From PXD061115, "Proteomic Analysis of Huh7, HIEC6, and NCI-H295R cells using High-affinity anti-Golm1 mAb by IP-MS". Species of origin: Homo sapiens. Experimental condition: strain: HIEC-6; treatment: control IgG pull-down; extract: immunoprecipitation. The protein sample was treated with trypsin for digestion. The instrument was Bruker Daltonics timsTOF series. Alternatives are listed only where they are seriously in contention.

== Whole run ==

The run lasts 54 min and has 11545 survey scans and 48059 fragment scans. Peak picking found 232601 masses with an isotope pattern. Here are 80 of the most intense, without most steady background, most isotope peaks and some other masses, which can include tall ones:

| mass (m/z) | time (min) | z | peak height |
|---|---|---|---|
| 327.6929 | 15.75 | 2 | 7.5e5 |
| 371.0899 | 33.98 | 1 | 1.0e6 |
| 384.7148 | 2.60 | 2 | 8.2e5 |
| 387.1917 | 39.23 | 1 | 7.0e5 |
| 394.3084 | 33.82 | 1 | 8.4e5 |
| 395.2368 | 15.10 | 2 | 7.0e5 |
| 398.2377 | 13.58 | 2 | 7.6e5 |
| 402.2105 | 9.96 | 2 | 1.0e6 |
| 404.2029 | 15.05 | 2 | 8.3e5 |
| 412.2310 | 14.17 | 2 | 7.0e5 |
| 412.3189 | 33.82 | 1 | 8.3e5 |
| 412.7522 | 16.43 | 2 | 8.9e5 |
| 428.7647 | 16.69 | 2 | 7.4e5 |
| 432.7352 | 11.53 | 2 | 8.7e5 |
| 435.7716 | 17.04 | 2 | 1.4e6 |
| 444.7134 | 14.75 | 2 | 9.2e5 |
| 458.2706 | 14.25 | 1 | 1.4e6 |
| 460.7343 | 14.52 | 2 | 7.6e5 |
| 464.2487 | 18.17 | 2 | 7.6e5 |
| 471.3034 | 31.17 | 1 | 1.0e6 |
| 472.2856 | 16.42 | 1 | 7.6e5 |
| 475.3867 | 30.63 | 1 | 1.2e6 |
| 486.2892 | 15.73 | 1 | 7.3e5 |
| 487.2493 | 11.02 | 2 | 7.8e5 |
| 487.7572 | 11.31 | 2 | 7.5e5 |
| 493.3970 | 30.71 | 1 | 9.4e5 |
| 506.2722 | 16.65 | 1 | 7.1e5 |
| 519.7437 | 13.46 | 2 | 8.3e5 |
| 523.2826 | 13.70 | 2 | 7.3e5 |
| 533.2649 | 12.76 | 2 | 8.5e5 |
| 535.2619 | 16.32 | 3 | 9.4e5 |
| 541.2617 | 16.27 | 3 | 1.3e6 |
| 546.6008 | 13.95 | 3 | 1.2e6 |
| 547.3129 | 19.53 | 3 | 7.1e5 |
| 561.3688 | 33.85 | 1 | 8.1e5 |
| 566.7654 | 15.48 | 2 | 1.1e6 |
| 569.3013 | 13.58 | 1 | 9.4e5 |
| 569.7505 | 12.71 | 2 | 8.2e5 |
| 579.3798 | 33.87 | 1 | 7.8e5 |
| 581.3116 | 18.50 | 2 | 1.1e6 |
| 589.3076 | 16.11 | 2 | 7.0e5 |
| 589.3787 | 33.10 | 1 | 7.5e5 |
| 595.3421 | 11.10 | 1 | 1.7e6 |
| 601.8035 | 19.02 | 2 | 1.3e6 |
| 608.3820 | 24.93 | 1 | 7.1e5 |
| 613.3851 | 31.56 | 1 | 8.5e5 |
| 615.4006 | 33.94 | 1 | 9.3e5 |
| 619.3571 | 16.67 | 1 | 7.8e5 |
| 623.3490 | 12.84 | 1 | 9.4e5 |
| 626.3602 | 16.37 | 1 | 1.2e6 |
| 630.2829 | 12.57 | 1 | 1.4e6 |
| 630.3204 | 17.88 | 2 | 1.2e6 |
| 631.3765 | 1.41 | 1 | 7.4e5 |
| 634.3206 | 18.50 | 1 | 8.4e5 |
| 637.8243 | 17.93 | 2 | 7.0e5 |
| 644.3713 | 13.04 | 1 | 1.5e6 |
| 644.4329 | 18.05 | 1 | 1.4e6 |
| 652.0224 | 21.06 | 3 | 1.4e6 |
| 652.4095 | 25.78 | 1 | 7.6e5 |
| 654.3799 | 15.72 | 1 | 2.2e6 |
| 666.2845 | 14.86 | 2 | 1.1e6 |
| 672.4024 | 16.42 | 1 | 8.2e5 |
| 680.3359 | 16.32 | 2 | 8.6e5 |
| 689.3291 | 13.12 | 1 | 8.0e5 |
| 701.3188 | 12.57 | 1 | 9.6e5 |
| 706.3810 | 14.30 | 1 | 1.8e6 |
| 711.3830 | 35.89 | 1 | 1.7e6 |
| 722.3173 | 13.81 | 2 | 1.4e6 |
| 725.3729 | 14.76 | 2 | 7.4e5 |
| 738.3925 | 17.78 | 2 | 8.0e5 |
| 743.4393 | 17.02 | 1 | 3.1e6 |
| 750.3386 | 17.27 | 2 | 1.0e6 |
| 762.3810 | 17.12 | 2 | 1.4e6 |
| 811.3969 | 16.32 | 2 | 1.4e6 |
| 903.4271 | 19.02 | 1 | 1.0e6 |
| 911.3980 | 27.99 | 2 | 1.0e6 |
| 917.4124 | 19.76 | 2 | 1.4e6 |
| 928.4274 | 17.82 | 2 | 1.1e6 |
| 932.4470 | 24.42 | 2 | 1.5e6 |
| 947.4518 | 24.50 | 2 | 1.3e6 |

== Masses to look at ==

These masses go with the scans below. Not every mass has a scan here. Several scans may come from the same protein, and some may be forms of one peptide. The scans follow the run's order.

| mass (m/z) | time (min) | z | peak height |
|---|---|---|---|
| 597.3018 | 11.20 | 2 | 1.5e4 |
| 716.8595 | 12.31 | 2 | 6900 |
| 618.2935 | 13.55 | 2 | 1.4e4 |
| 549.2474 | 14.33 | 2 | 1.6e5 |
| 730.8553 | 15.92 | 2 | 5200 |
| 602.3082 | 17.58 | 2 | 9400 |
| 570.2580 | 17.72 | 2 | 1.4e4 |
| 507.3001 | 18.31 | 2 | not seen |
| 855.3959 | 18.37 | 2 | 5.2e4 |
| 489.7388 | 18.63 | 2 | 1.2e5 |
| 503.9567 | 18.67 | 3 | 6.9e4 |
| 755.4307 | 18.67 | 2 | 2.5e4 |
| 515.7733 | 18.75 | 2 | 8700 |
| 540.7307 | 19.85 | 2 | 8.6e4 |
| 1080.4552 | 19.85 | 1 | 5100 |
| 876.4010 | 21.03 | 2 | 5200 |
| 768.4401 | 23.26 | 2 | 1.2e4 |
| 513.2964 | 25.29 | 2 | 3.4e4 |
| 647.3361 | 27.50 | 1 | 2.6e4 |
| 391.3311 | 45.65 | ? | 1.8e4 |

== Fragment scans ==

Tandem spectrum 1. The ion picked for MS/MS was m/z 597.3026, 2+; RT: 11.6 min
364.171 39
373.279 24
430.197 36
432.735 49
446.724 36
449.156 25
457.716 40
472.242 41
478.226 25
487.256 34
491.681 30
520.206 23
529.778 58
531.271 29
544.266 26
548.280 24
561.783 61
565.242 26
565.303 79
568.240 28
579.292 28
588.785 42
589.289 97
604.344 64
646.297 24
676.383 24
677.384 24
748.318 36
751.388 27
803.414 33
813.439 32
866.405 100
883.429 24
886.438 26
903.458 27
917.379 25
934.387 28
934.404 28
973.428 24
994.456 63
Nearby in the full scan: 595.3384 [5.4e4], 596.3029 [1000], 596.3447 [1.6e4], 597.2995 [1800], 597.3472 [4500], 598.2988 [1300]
Interpretation: AKQDM[Oxidation]AC[Carbamidomethyl]LLK, probability 0.99
Interpreted peaks: 373.279 y(3), 561.783 y(9)++, 565.303 precursor-CH4SO++, 588.785 precursor-NH3++, 604.344 y(5), 751.388 y(6), 866.405 y(7), 917.379 b(8)-NH3, 934.404 b(8), 994.456 y(8)

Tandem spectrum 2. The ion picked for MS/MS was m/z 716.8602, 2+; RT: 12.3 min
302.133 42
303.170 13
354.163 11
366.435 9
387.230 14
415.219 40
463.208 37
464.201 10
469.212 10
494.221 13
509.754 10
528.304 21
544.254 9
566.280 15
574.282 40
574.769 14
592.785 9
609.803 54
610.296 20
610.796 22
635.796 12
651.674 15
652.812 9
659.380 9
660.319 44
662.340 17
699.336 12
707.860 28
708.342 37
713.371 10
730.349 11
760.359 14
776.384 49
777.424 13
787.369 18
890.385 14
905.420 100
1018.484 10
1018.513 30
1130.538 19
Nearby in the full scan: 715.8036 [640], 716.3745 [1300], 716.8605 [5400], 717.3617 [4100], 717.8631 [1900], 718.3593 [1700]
Interpretation: LTAEIENAKC[Carbamidomethyl]QR, probability 0.99
Interpreted peaks: 302.133 int TAE, 415.219 b(4), 463.208 y(3), 509.754 y(8)++, 528.304 b(5), 574.282 y(9)++, 609.803 y(10)++, 660.319 y(11)++, 662.340 y(5), 707.860 precursor-H2O++, 708.342 precursor-NH3++, 776.384 y(6), 905.420 y(7), 1018.513 y(8), 1130.538 b(10)

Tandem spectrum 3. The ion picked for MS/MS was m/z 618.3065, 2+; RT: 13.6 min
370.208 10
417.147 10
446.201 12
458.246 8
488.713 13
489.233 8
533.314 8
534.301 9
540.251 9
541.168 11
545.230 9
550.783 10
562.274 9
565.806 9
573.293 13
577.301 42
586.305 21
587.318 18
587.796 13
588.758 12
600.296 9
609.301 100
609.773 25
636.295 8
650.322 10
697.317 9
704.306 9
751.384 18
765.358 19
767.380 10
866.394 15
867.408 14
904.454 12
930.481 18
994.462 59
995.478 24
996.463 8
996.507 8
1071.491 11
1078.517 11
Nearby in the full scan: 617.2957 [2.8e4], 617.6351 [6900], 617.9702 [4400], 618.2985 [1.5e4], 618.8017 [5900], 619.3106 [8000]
Against scan 1, the neutral mass is about 42.01 Da heavier. Recurring here: that scan's y(6), y(7) and y(8).
Interpretation: [Acetyl]-AKQDM[Oxidation]AC[Carbamidomethyl]LLK, probability 0.85
Interpreted peaks: 370.208 b(3), 488.713 b(8)++, 489.233 y(8)-NH3++, 533.314 y(4), 586.305 precursor-CH4SO++, 587.318 y(5)-NH3, 609.301 precursor-H2O++, 751.384 y(6), 866.394 y(7), 994.462 y(8), 1071.491 b(9)-H2O

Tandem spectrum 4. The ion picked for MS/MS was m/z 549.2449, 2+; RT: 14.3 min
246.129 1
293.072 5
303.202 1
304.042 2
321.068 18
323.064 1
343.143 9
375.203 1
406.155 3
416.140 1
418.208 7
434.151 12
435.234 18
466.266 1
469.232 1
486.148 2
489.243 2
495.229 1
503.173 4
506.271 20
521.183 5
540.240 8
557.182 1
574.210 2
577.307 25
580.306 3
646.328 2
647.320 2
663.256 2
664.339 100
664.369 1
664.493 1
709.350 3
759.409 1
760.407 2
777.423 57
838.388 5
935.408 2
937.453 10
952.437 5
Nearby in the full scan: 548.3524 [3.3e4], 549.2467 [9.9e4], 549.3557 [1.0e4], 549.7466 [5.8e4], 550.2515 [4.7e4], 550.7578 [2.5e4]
Interpretation: C[Carbamidomethyl]C[Carbamidomethyl]ISAAPYR, probability 0.99
Interpreted peaks: 293.072 a(2), 321.068 b(2), 406.155 a(3), 416.140 b(3)-H2O, 418.208 y(3)-NH3, 434.151 b(3), 435.234 y(3), 469.232 y(8)++, 489.243 y(4)-NH3, 503.173 b(4)-H2O, 506.271 y(4), 521.183 b(4), 540.240 precursor-H2O++, 574.210 b(5)-H2O, 577.307 y(5), 646.328 y(6)-H2O, 663.256 b(6), 664.339 y(6), 759.409 y(7)-H2O, 777.423 y(7), 937.453 y(8)

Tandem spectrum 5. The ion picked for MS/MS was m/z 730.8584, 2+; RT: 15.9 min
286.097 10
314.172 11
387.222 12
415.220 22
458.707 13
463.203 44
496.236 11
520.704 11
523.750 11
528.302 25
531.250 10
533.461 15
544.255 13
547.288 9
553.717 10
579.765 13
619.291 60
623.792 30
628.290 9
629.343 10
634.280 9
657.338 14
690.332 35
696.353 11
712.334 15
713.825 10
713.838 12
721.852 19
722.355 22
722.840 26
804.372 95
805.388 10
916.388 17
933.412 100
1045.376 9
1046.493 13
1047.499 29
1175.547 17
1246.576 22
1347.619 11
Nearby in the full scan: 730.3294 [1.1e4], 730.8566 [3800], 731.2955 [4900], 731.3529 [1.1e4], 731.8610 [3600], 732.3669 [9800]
Against scan 2, this peptide measures about 28.00 Da heavier. Recurring here: that scan's b(4), b(5) and y(3). Shifted by that mass, divided by the ion's charge: scan 2's y(5) to 690.332, y(6) to 804.372, y(7) to 933.412, y(8) to 1046.493, y(8)++ to 523.750.
Interpretation: LTAEIENAK[Formyl]C[Carbamidomethyl]QR, probability 0.90
Interpreted peaks: 387.222 a(4), 415.220 b(4), 458.707 y(7)-NH3++, 463.203 y(3), 523.750 y(8)++, 528.302 b(5), 579.765 y(9)-NH3++, 619.291 y(4), 623.792 y(10)++, 629.343 a(6), 657.338 b(6), 690.332 y(5), 721.852 precursor-H2O++, 722.355 precursor-NH3++, 804.372 y(6), 916.388 y(7)-NH3, 933.412 y(7), 1046.493 y(8), 1175.547 y(9), 1246.576 y(10), 1347.619 y(11)

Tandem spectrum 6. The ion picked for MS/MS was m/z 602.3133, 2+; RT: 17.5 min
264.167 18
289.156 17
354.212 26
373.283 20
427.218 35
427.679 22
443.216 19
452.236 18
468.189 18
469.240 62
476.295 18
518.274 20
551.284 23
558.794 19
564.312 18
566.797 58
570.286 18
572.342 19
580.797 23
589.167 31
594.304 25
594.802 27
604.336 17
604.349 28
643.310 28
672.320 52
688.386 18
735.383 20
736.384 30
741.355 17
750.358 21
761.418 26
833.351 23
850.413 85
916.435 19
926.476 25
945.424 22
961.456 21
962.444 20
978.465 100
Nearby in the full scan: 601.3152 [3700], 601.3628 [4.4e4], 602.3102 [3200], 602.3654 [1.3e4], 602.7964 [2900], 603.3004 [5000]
Interpretation: [Delta:H(2)C(2)]-AKQDMAC[Carbamidomethyl]LLK, probability 0.75
Interpreted peaks: 354.212 b(3), 373.283 y(3), 469.240 b(4), 604.349 y(5), 735.383 y(6), 850.413 y(7), 961.456 y(8)-NH3, 978.465 y(8)

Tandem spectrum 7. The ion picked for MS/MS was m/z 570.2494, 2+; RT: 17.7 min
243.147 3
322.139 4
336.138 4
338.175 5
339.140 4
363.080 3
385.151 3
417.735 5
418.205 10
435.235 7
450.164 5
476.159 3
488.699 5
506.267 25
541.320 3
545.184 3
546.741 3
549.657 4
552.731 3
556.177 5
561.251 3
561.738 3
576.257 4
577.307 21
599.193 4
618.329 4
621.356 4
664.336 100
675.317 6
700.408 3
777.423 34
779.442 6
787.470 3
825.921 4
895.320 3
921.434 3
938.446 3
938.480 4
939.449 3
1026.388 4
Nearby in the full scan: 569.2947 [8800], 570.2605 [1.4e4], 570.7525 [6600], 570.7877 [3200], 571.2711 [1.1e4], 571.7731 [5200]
Relative to scan 4, the neutral mass is about 42.01 Da heavier. Recurring here: that scan's y(3), y(4), y(5), y(6) and y(7). Moved by the same mass: scan 4's b(2) to 363.080, b(3) to 476.159.
Interpretation: [Acetyl]-C[Carbamidomethyl]C[Carbamidomethyl]ISAAPYR, probability 0.90
Interpreted peaks: 363.080 b(2), 418.205 y(3)-NH3, 435.235 y(3), 476.159 b(3), 506.267 y(4), 545.184 b(4)-H2O, 561.251 precursor-H2O++, 561.738 precursor-NH3++, 577.307 y(5), 664.336 y(6), 777.423 y(7)

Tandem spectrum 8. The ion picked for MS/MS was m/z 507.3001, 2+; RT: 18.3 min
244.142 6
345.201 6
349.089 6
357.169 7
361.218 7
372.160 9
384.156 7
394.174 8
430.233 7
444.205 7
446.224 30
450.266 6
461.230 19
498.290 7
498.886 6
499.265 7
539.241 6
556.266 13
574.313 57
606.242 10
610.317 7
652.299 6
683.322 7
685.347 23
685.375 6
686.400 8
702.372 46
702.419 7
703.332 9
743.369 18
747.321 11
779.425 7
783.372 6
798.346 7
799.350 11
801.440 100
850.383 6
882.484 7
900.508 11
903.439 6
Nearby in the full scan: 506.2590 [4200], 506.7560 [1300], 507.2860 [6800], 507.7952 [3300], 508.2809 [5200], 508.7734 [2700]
Interpretation: not identified

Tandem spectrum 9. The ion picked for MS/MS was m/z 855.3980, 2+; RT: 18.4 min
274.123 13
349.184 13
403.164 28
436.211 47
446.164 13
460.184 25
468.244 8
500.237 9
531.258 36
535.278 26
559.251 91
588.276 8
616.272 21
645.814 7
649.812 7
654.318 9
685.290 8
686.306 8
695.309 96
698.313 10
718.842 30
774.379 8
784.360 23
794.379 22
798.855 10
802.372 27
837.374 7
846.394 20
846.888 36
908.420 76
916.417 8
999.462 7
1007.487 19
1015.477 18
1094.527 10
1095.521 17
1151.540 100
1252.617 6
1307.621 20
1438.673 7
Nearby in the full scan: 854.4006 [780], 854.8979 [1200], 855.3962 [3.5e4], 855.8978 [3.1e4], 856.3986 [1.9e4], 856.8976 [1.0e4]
Interpretation: LC[Carbamidomethyl]EGVGSVNVC[Carbamidomethyl]VSSSR, probability 0.99
Interpreted peaks: 274.123 b(2), 349.184 y(3), 403.164 b(3), 436.211 y(4), 460.184 b(4), 531.258 a(5), 535.278 y(5), 559.251 b(5), 588.276 a(6), 616.272 b(6), 654.318 y(13)++, 685.290 b(7)-H2O, 695.309 y(6), 718.842 y(14)++, 774.379 a(8), 784.360 b(8)-H2O, 794.379 y(7), 798.855 y(15)++, 802.372 b(8), 846.394 precursor-H2O++, 846.888 precursor-NH3++, 908.420 y(8), 916.417 b(9), 1007.487 y(9), 1015.477 b(10), 1094.527 y(10), 1151.540 y(11), 1307.621 y(13)

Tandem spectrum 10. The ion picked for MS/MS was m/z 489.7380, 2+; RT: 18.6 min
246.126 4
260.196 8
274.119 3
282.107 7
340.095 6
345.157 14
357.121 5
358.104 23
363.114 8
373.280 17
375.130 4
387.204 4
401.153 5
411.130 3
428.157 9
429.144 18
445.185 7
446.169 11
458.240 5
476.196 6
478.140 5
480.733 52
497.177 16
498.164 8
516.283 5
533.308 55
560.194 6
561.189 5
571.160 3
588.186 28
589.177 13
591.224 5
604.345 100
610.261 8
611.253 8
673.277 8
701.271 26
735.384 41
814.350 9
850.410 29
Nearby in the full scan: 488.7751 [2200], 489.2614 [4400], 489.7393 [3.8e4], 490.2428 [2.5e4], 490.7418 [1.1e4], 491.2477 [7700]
Interpretation: QDMAC[Carbamidomethyl]LLK, probability 0.99
Interpreted peaks: 246.126 int C[Carbamidomethyl]L-CO, 260.196 y(2), 274.119 int C[Carbamidomethyl]L, 345.157 int AC[Carbamidomethyl]L, 357.121 b(3)-H2O, 358.104 b(3)-NH3, 363.114 int MAC[Carbamidomethyl], 373.280 y(3), 375.130 b(3), 387.204 int C[Carbamidomethyl]LL, 428.157 b(4)-H2O, 429.144 b(4)-NH3, 446.169 b(4), 458.240 int AC[Carbamidomethyl]LL, 476.196 int MAC[Carbamidomethyl]L, 478.140 int DMAC[Carbamidomethyl], 480.733 precursor-H2O++, 516.283 y(4)-NH3, 533.308 y(4), 588.186 b(5)-H2O, 589.177 b(5)-NH3, 604.345 y(5), 701.271 b(6)-H2O, 735.384 y(6), 814.350 b(7)-H2O, 850.410 y(7)

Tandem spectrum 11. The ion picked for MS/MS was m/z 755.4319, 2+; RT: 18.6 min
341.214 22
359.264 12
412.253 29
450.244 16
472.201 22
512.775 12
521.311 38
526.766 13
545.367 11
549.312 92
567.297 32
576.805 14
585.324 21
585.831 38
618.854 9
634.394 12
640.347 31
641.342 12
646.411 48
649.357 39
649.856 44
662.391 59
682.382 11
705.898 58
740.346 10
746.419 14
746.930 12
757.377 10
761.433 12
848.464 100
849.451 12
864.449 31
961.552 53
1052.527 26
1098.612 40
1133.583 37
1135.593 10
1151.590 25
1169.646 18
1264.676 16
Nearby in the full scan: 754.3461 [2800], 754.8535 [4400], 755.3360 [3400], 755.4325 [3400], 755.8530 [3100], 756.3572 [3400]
Interpretation: VLQAHISDTSVIVK, probability 0.99
Interpreted peaks: 341.214 b(3), 359.264 y(3), 412.253 b(4), 450.244 int LQAH, 526.766 b(10)++, 545.367 y(5), 549.312 b(5), 567.297 b(11)-H2O++, 576.805 y(11)-NH3++, 585.324 y(11)++, 640.347 y(12)-H2O++, 646.411 y(6), 649.357 y(12)++, 649.856 y(12)++ 13C, 662.391 b(6), 682.382 b(13)++, 705.898 y(13)++, 746.419 precursor-H2O++, 746.930 precursor-NH3++, 761.433 y(7), 848.464 y(8), 864.449 b(8), 961.552 y(9), 1052.527 b(10), 1098.612 y(10), 1133.583 b(11)-H2O, 1151.590 b(11), 1169.646 y(11), 1264.676 b(12)

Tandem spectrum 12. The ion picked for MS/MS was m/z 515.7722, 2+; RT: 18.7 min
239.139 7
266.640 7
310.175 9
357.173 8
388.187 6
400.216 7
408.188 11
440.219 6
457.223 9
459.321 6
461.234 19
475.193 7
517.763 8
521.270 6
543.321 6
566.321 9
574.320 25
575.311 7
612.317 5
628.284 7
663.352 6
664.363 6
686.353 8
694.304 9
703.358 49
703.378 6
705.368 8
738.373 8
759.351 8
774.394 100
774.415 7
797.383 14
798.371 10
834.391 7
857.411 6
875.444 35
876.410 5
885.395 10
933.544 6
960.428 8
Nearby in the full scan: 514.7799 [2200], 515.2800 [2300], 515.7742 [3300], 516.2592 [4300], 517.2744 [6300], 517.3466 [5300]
Interpretation: [Acetyl]-LTAEIENAK, probability 0.85
Interpreted peaks: 239.139 b(2)-H2O, 310.175 b(3)-H2O, 357.173 int IEN, 457.223 b(4), 461.234 y(4), 574.320 y(5), 703.358 y(6), 774.394 y(7), 875.444 y(8)

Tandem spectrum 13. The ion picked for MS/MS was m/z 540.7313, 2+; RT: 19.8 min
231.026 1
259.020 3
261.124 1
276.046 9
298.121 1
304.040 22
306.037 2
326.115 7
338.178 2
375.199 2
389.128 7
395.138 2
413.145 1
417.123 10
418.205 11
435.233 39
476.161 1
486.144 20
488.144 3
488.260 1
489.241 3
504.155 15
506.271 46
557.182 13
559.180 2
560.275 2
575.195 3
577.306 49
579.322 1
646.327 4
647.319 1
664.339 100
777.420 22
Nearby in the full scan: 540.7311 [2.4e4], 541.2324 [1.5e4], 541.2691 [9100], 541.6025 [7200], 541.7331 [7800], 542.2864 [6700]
Against scan 4, the neutral mass is about 17.03 Da lighter. The peaks in common include that scan's y(3), y(4), y(5), y(6) and y(7). Moved by the same mass: that scan's b(2) to 304.040, b(3) to 417.123, b(4) to 504.155.
Interpretation: C[Pyro-carbamidomethyl]C[Carbamidomethyl]ISAAPYR, probability 0.90
Interpreted peaks: 261.124 int PY, 276.046 a(2), 304.040 b(2), 338.178 y(2), 389.128 a(3), 417.123 b(3), 418.205 y(3)-NH3, 435.233 y(3), 476.161 a(4), 486.144 b(4)-H2O, 488.260 y(4)-H2O, 489.241 y(4)-NH3, 504.155 b(4), 506.271 y(4), 557.182 b(5)-H2O, 560.275 y(5)-NH3, 575.195 b(5), 577.306 y(5), 646.327 y(6)-H2O, 664.339 y(6), 777.420 y(7)

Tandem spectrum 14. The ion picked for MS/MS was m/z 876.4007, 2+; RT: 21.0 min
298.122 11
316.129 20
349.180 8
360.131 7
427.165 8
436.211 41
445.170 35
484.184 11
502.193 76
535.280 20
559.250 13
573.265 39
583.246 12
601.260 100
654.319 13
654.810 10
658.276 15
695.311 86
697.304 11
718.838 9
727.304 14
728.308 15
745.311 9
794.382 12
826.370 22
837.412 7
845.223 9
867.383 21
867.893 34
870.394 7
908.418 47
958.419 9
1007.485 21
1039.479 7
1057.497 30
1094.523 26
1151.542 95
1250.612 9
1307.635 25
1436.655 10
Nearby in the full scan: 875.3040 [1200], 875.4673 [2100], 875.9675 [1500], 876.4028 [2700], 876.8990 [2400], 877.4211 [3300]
Against scan 9, this peptide measures about 42.01 Da heavier. Shared peaks include scan 9's y(7), y(8), y(9), y(10), y(11), y(13), y(13)++ and y(14)++. Moved by the same mass: that scan's b(2) to 316.129, b(3) to 445.170, b(4) to 502.193, b(5) to 601.260, b(6) to 658.276.
Interpretation: [Acetyl]-LC[Carbamidomethyl]EGVGSVNVC[Carbamidomethyl]VSSSR, probability 0.90
Interpreted peaks: 298.122 b(2)-H2O, 316.129 b(2), 349.180 y(3), 427.165 b(3)-H2O, 436.211 y(4), 445.170 b(3), 484.184 b(4)-H2O, 502.193 b(4), 535.280 y(5), 573.265 a(5), 583.246 b(5)-H2O, 601.260 b(5), 654.319 y(13)++, 658.276 b(6), 695.311 y(6), 718.838 y(14)++, 727.304 b(7)-H2O, 745.311 b(7), 794.382 y(7), 826.370 b(8)-H2O, 867.383 precursor-H2O++, 867.893 precursor-NH3++, 908.418 y(8), 958.419 b(9), 1007.485 y(9), 1039.479 b(10)-H2O, 1057.497 b(10), 1094.523 y(10), 1151.542 y(11), 1250.612 y(12), 1307.635 y(13), 1436.655 y(14)

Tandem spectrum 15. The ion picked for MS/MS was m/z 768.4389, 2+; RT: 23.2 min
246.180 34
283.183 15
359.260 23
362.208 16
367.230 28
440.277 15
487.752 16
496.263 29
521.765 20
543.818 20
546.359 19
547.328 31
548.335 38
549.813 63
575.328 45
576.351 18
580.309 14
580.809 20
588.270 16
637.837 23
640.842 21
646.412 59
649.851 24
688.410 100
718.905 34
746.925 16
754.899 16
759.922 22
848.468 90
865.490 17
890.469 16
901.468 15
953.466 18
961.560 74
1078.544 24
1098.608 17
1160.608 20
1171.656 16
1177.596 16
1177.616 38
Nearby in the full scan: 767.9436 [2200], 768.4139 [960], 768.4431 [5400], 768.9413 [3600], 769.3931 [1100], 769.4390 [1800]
Against scan 11, this peptide measures about 26.01 Da heavier. Recurring here: that scan's y(3), y(6), y(8), y(9) and y(10). Moved by the same mass: scan 11's b(3) to 367.230, b(5) to 575.328, b(6) to 688.410, b(8) to 890.469, b(10) to 1078.544.
Interpretation: [Delta:H(2)C(2)]-VLQAHISDTSVIVK, probability 0.65
Interpreted peaks: 246.180 y(2), 359.260 y(3), 367.230 b(3), 487.752 b(9)-NH3++, 496.263 b(9)++, 549.813 y(10)++, 575.328 b(5), 580.309 b(11)-H2O++, 580.809 b(11)-H2O++ 13C, 640.842 y(12)-NH3++, 646.412 y(6), 688.410 b(6), 759.922 precursor-NH3++, 848.468 y(8), 890.469 b(8), 961.560 y(9), 1078.544 b(10), 1098.608 y(10), 1177.616 b(11)

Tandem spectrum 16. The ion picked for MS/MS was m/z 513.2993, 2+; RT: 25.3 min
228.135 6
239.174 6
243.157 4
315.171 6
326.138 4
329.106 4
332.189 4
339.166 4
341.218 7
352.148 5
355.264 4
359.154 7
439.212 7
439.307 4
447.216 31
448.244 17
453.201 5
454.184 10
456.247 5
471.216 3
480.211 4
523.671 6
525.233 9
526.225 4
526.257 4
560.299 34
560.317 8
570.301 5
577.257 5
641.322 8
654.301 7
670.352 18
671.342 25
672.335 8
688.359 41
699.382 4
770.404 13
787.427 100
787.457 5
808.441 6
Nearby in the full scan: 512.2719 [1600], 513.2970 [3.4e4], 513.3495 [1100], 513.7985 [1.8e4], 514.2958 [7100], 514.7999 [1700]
Interpretation: [Delta:H(2)C(2)]-LVVQIDNAK, probability 0.85
Interpreted peaks: 228.135 int VQ, 239.174 b(2), 332.189 y(3), 341.218 int VQI, 447.216 y(4), 471.216 int QIDN, 560.299 y(5), 670.352 y(6)-H2O, 671.342 y(6)-NH3, 688.359 y(6), 770.404 y(7)-NH3, 787.427 y(7), 808.441 b(7)

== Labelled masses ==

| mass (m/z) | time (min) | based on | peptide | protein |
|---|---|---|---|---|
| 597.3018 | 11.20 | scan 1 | AKQDM[Oxidation]AC[Carbamidomethyl]LLK | KRT85 (or a close relative), a contaminant |
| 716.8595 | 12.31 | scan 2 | LTAEIENAKC[Carbamidomethyl]QR | KRT85 (or a close relative), a contaminant |
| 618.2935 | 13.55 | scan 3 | [Acetyl]-AKQDM[Oxidation]AC[Carbamidomethyl]LLK | KRT85 (or a close relative), a contaminant |
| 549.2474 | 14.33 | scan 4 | C[Carbamidomethyl]C[Carbamidomethyl]ISAAPYR | KRT85 (or a close relative), a contaminant |
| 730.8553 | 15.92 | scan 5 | LTAEIENAK[Formyl]C[Carbamidomethyl]QR | KRT85 (or a close relative), a contaminant |
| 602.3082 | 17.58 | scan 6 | [Delta:H(2)C(2)]-AKQDMAC[Carbamidomethyl]LLK (uncertain) | KRT85 (or a close relative), a contaminant, if the peptide is right |
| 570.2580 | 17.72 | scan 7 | [Acetyl]-C[Carbamidomethyl]C[Carbamidomethyl]ISAAPYR | KRT85 (or a close relative), a contaminant |
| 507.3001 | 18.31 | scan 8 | no label | - |
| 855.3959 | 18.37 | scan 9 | LC[Carbamidomethyl]EGVGSVNVC[Carbamidomethyl]VSSSR | KRT85 (or a close relative), a contaminant |
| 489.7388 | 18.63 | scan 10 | QDMAC[Carbamidomethyl]LLK | KRT85 (or a close relative), a contaminant |
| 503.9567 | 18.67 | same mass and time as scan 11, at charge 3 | VLQAHISDTSVIVK | KRT85 (or a close relative), a contaminant |
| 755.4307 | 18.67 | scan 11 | VLQAHISDTSVIVK | KRT85 (or a close relative), a contaminant |
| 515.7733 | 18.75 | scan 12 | [Acetyl]-LTAEIENAK | KRT85 (or a close relative), a contaminant |
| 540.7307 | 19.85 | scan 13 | C[Pyro-carbamidomethyl]C[Carbamidomethyl]ISAAPYR | KRT85 (or a close relative), a contaminant |
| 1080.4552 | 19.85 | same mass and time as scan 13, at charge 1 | C[Pyro-carbamidomethyl]C[Carbamidomethyl]ISAAPYR | KRT85 (or a close relative), a contaminant |
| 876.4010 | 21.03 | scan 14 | [Acetyl]-LC[Carbamidomethyl]EGVGSVNVC[Carbamidomethyl]VSSSR | KRT85 (or a close relative), a contaminant |
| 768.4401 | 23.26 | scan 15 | [Delta:H(2)C(2)]-VLQAHISDTSVIVK (uncertain) | KRT85 (or a close relative), a contaminant, if the peptide is right |
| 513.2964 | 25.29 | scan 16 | [Delta:H(2)C(2)]-LVVQIDNAK | - |
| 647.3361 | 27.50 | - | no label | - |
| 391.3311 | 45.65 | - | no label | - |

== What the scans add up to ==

- Scans 1, 2, 3, 4, 5, 7, 9, 10, 11, 12, 13 and 14: 7 peptides of Keratin, type II cuticular Hb5 (KRT85, P78386), a common contaminant. These scans cover residues 32-40, 266-279, 349-360, 395-404 and 434-449 of its 507 residues. 3 of the peptides could also come from a close relative. Scans 6 and 15 may belong here too.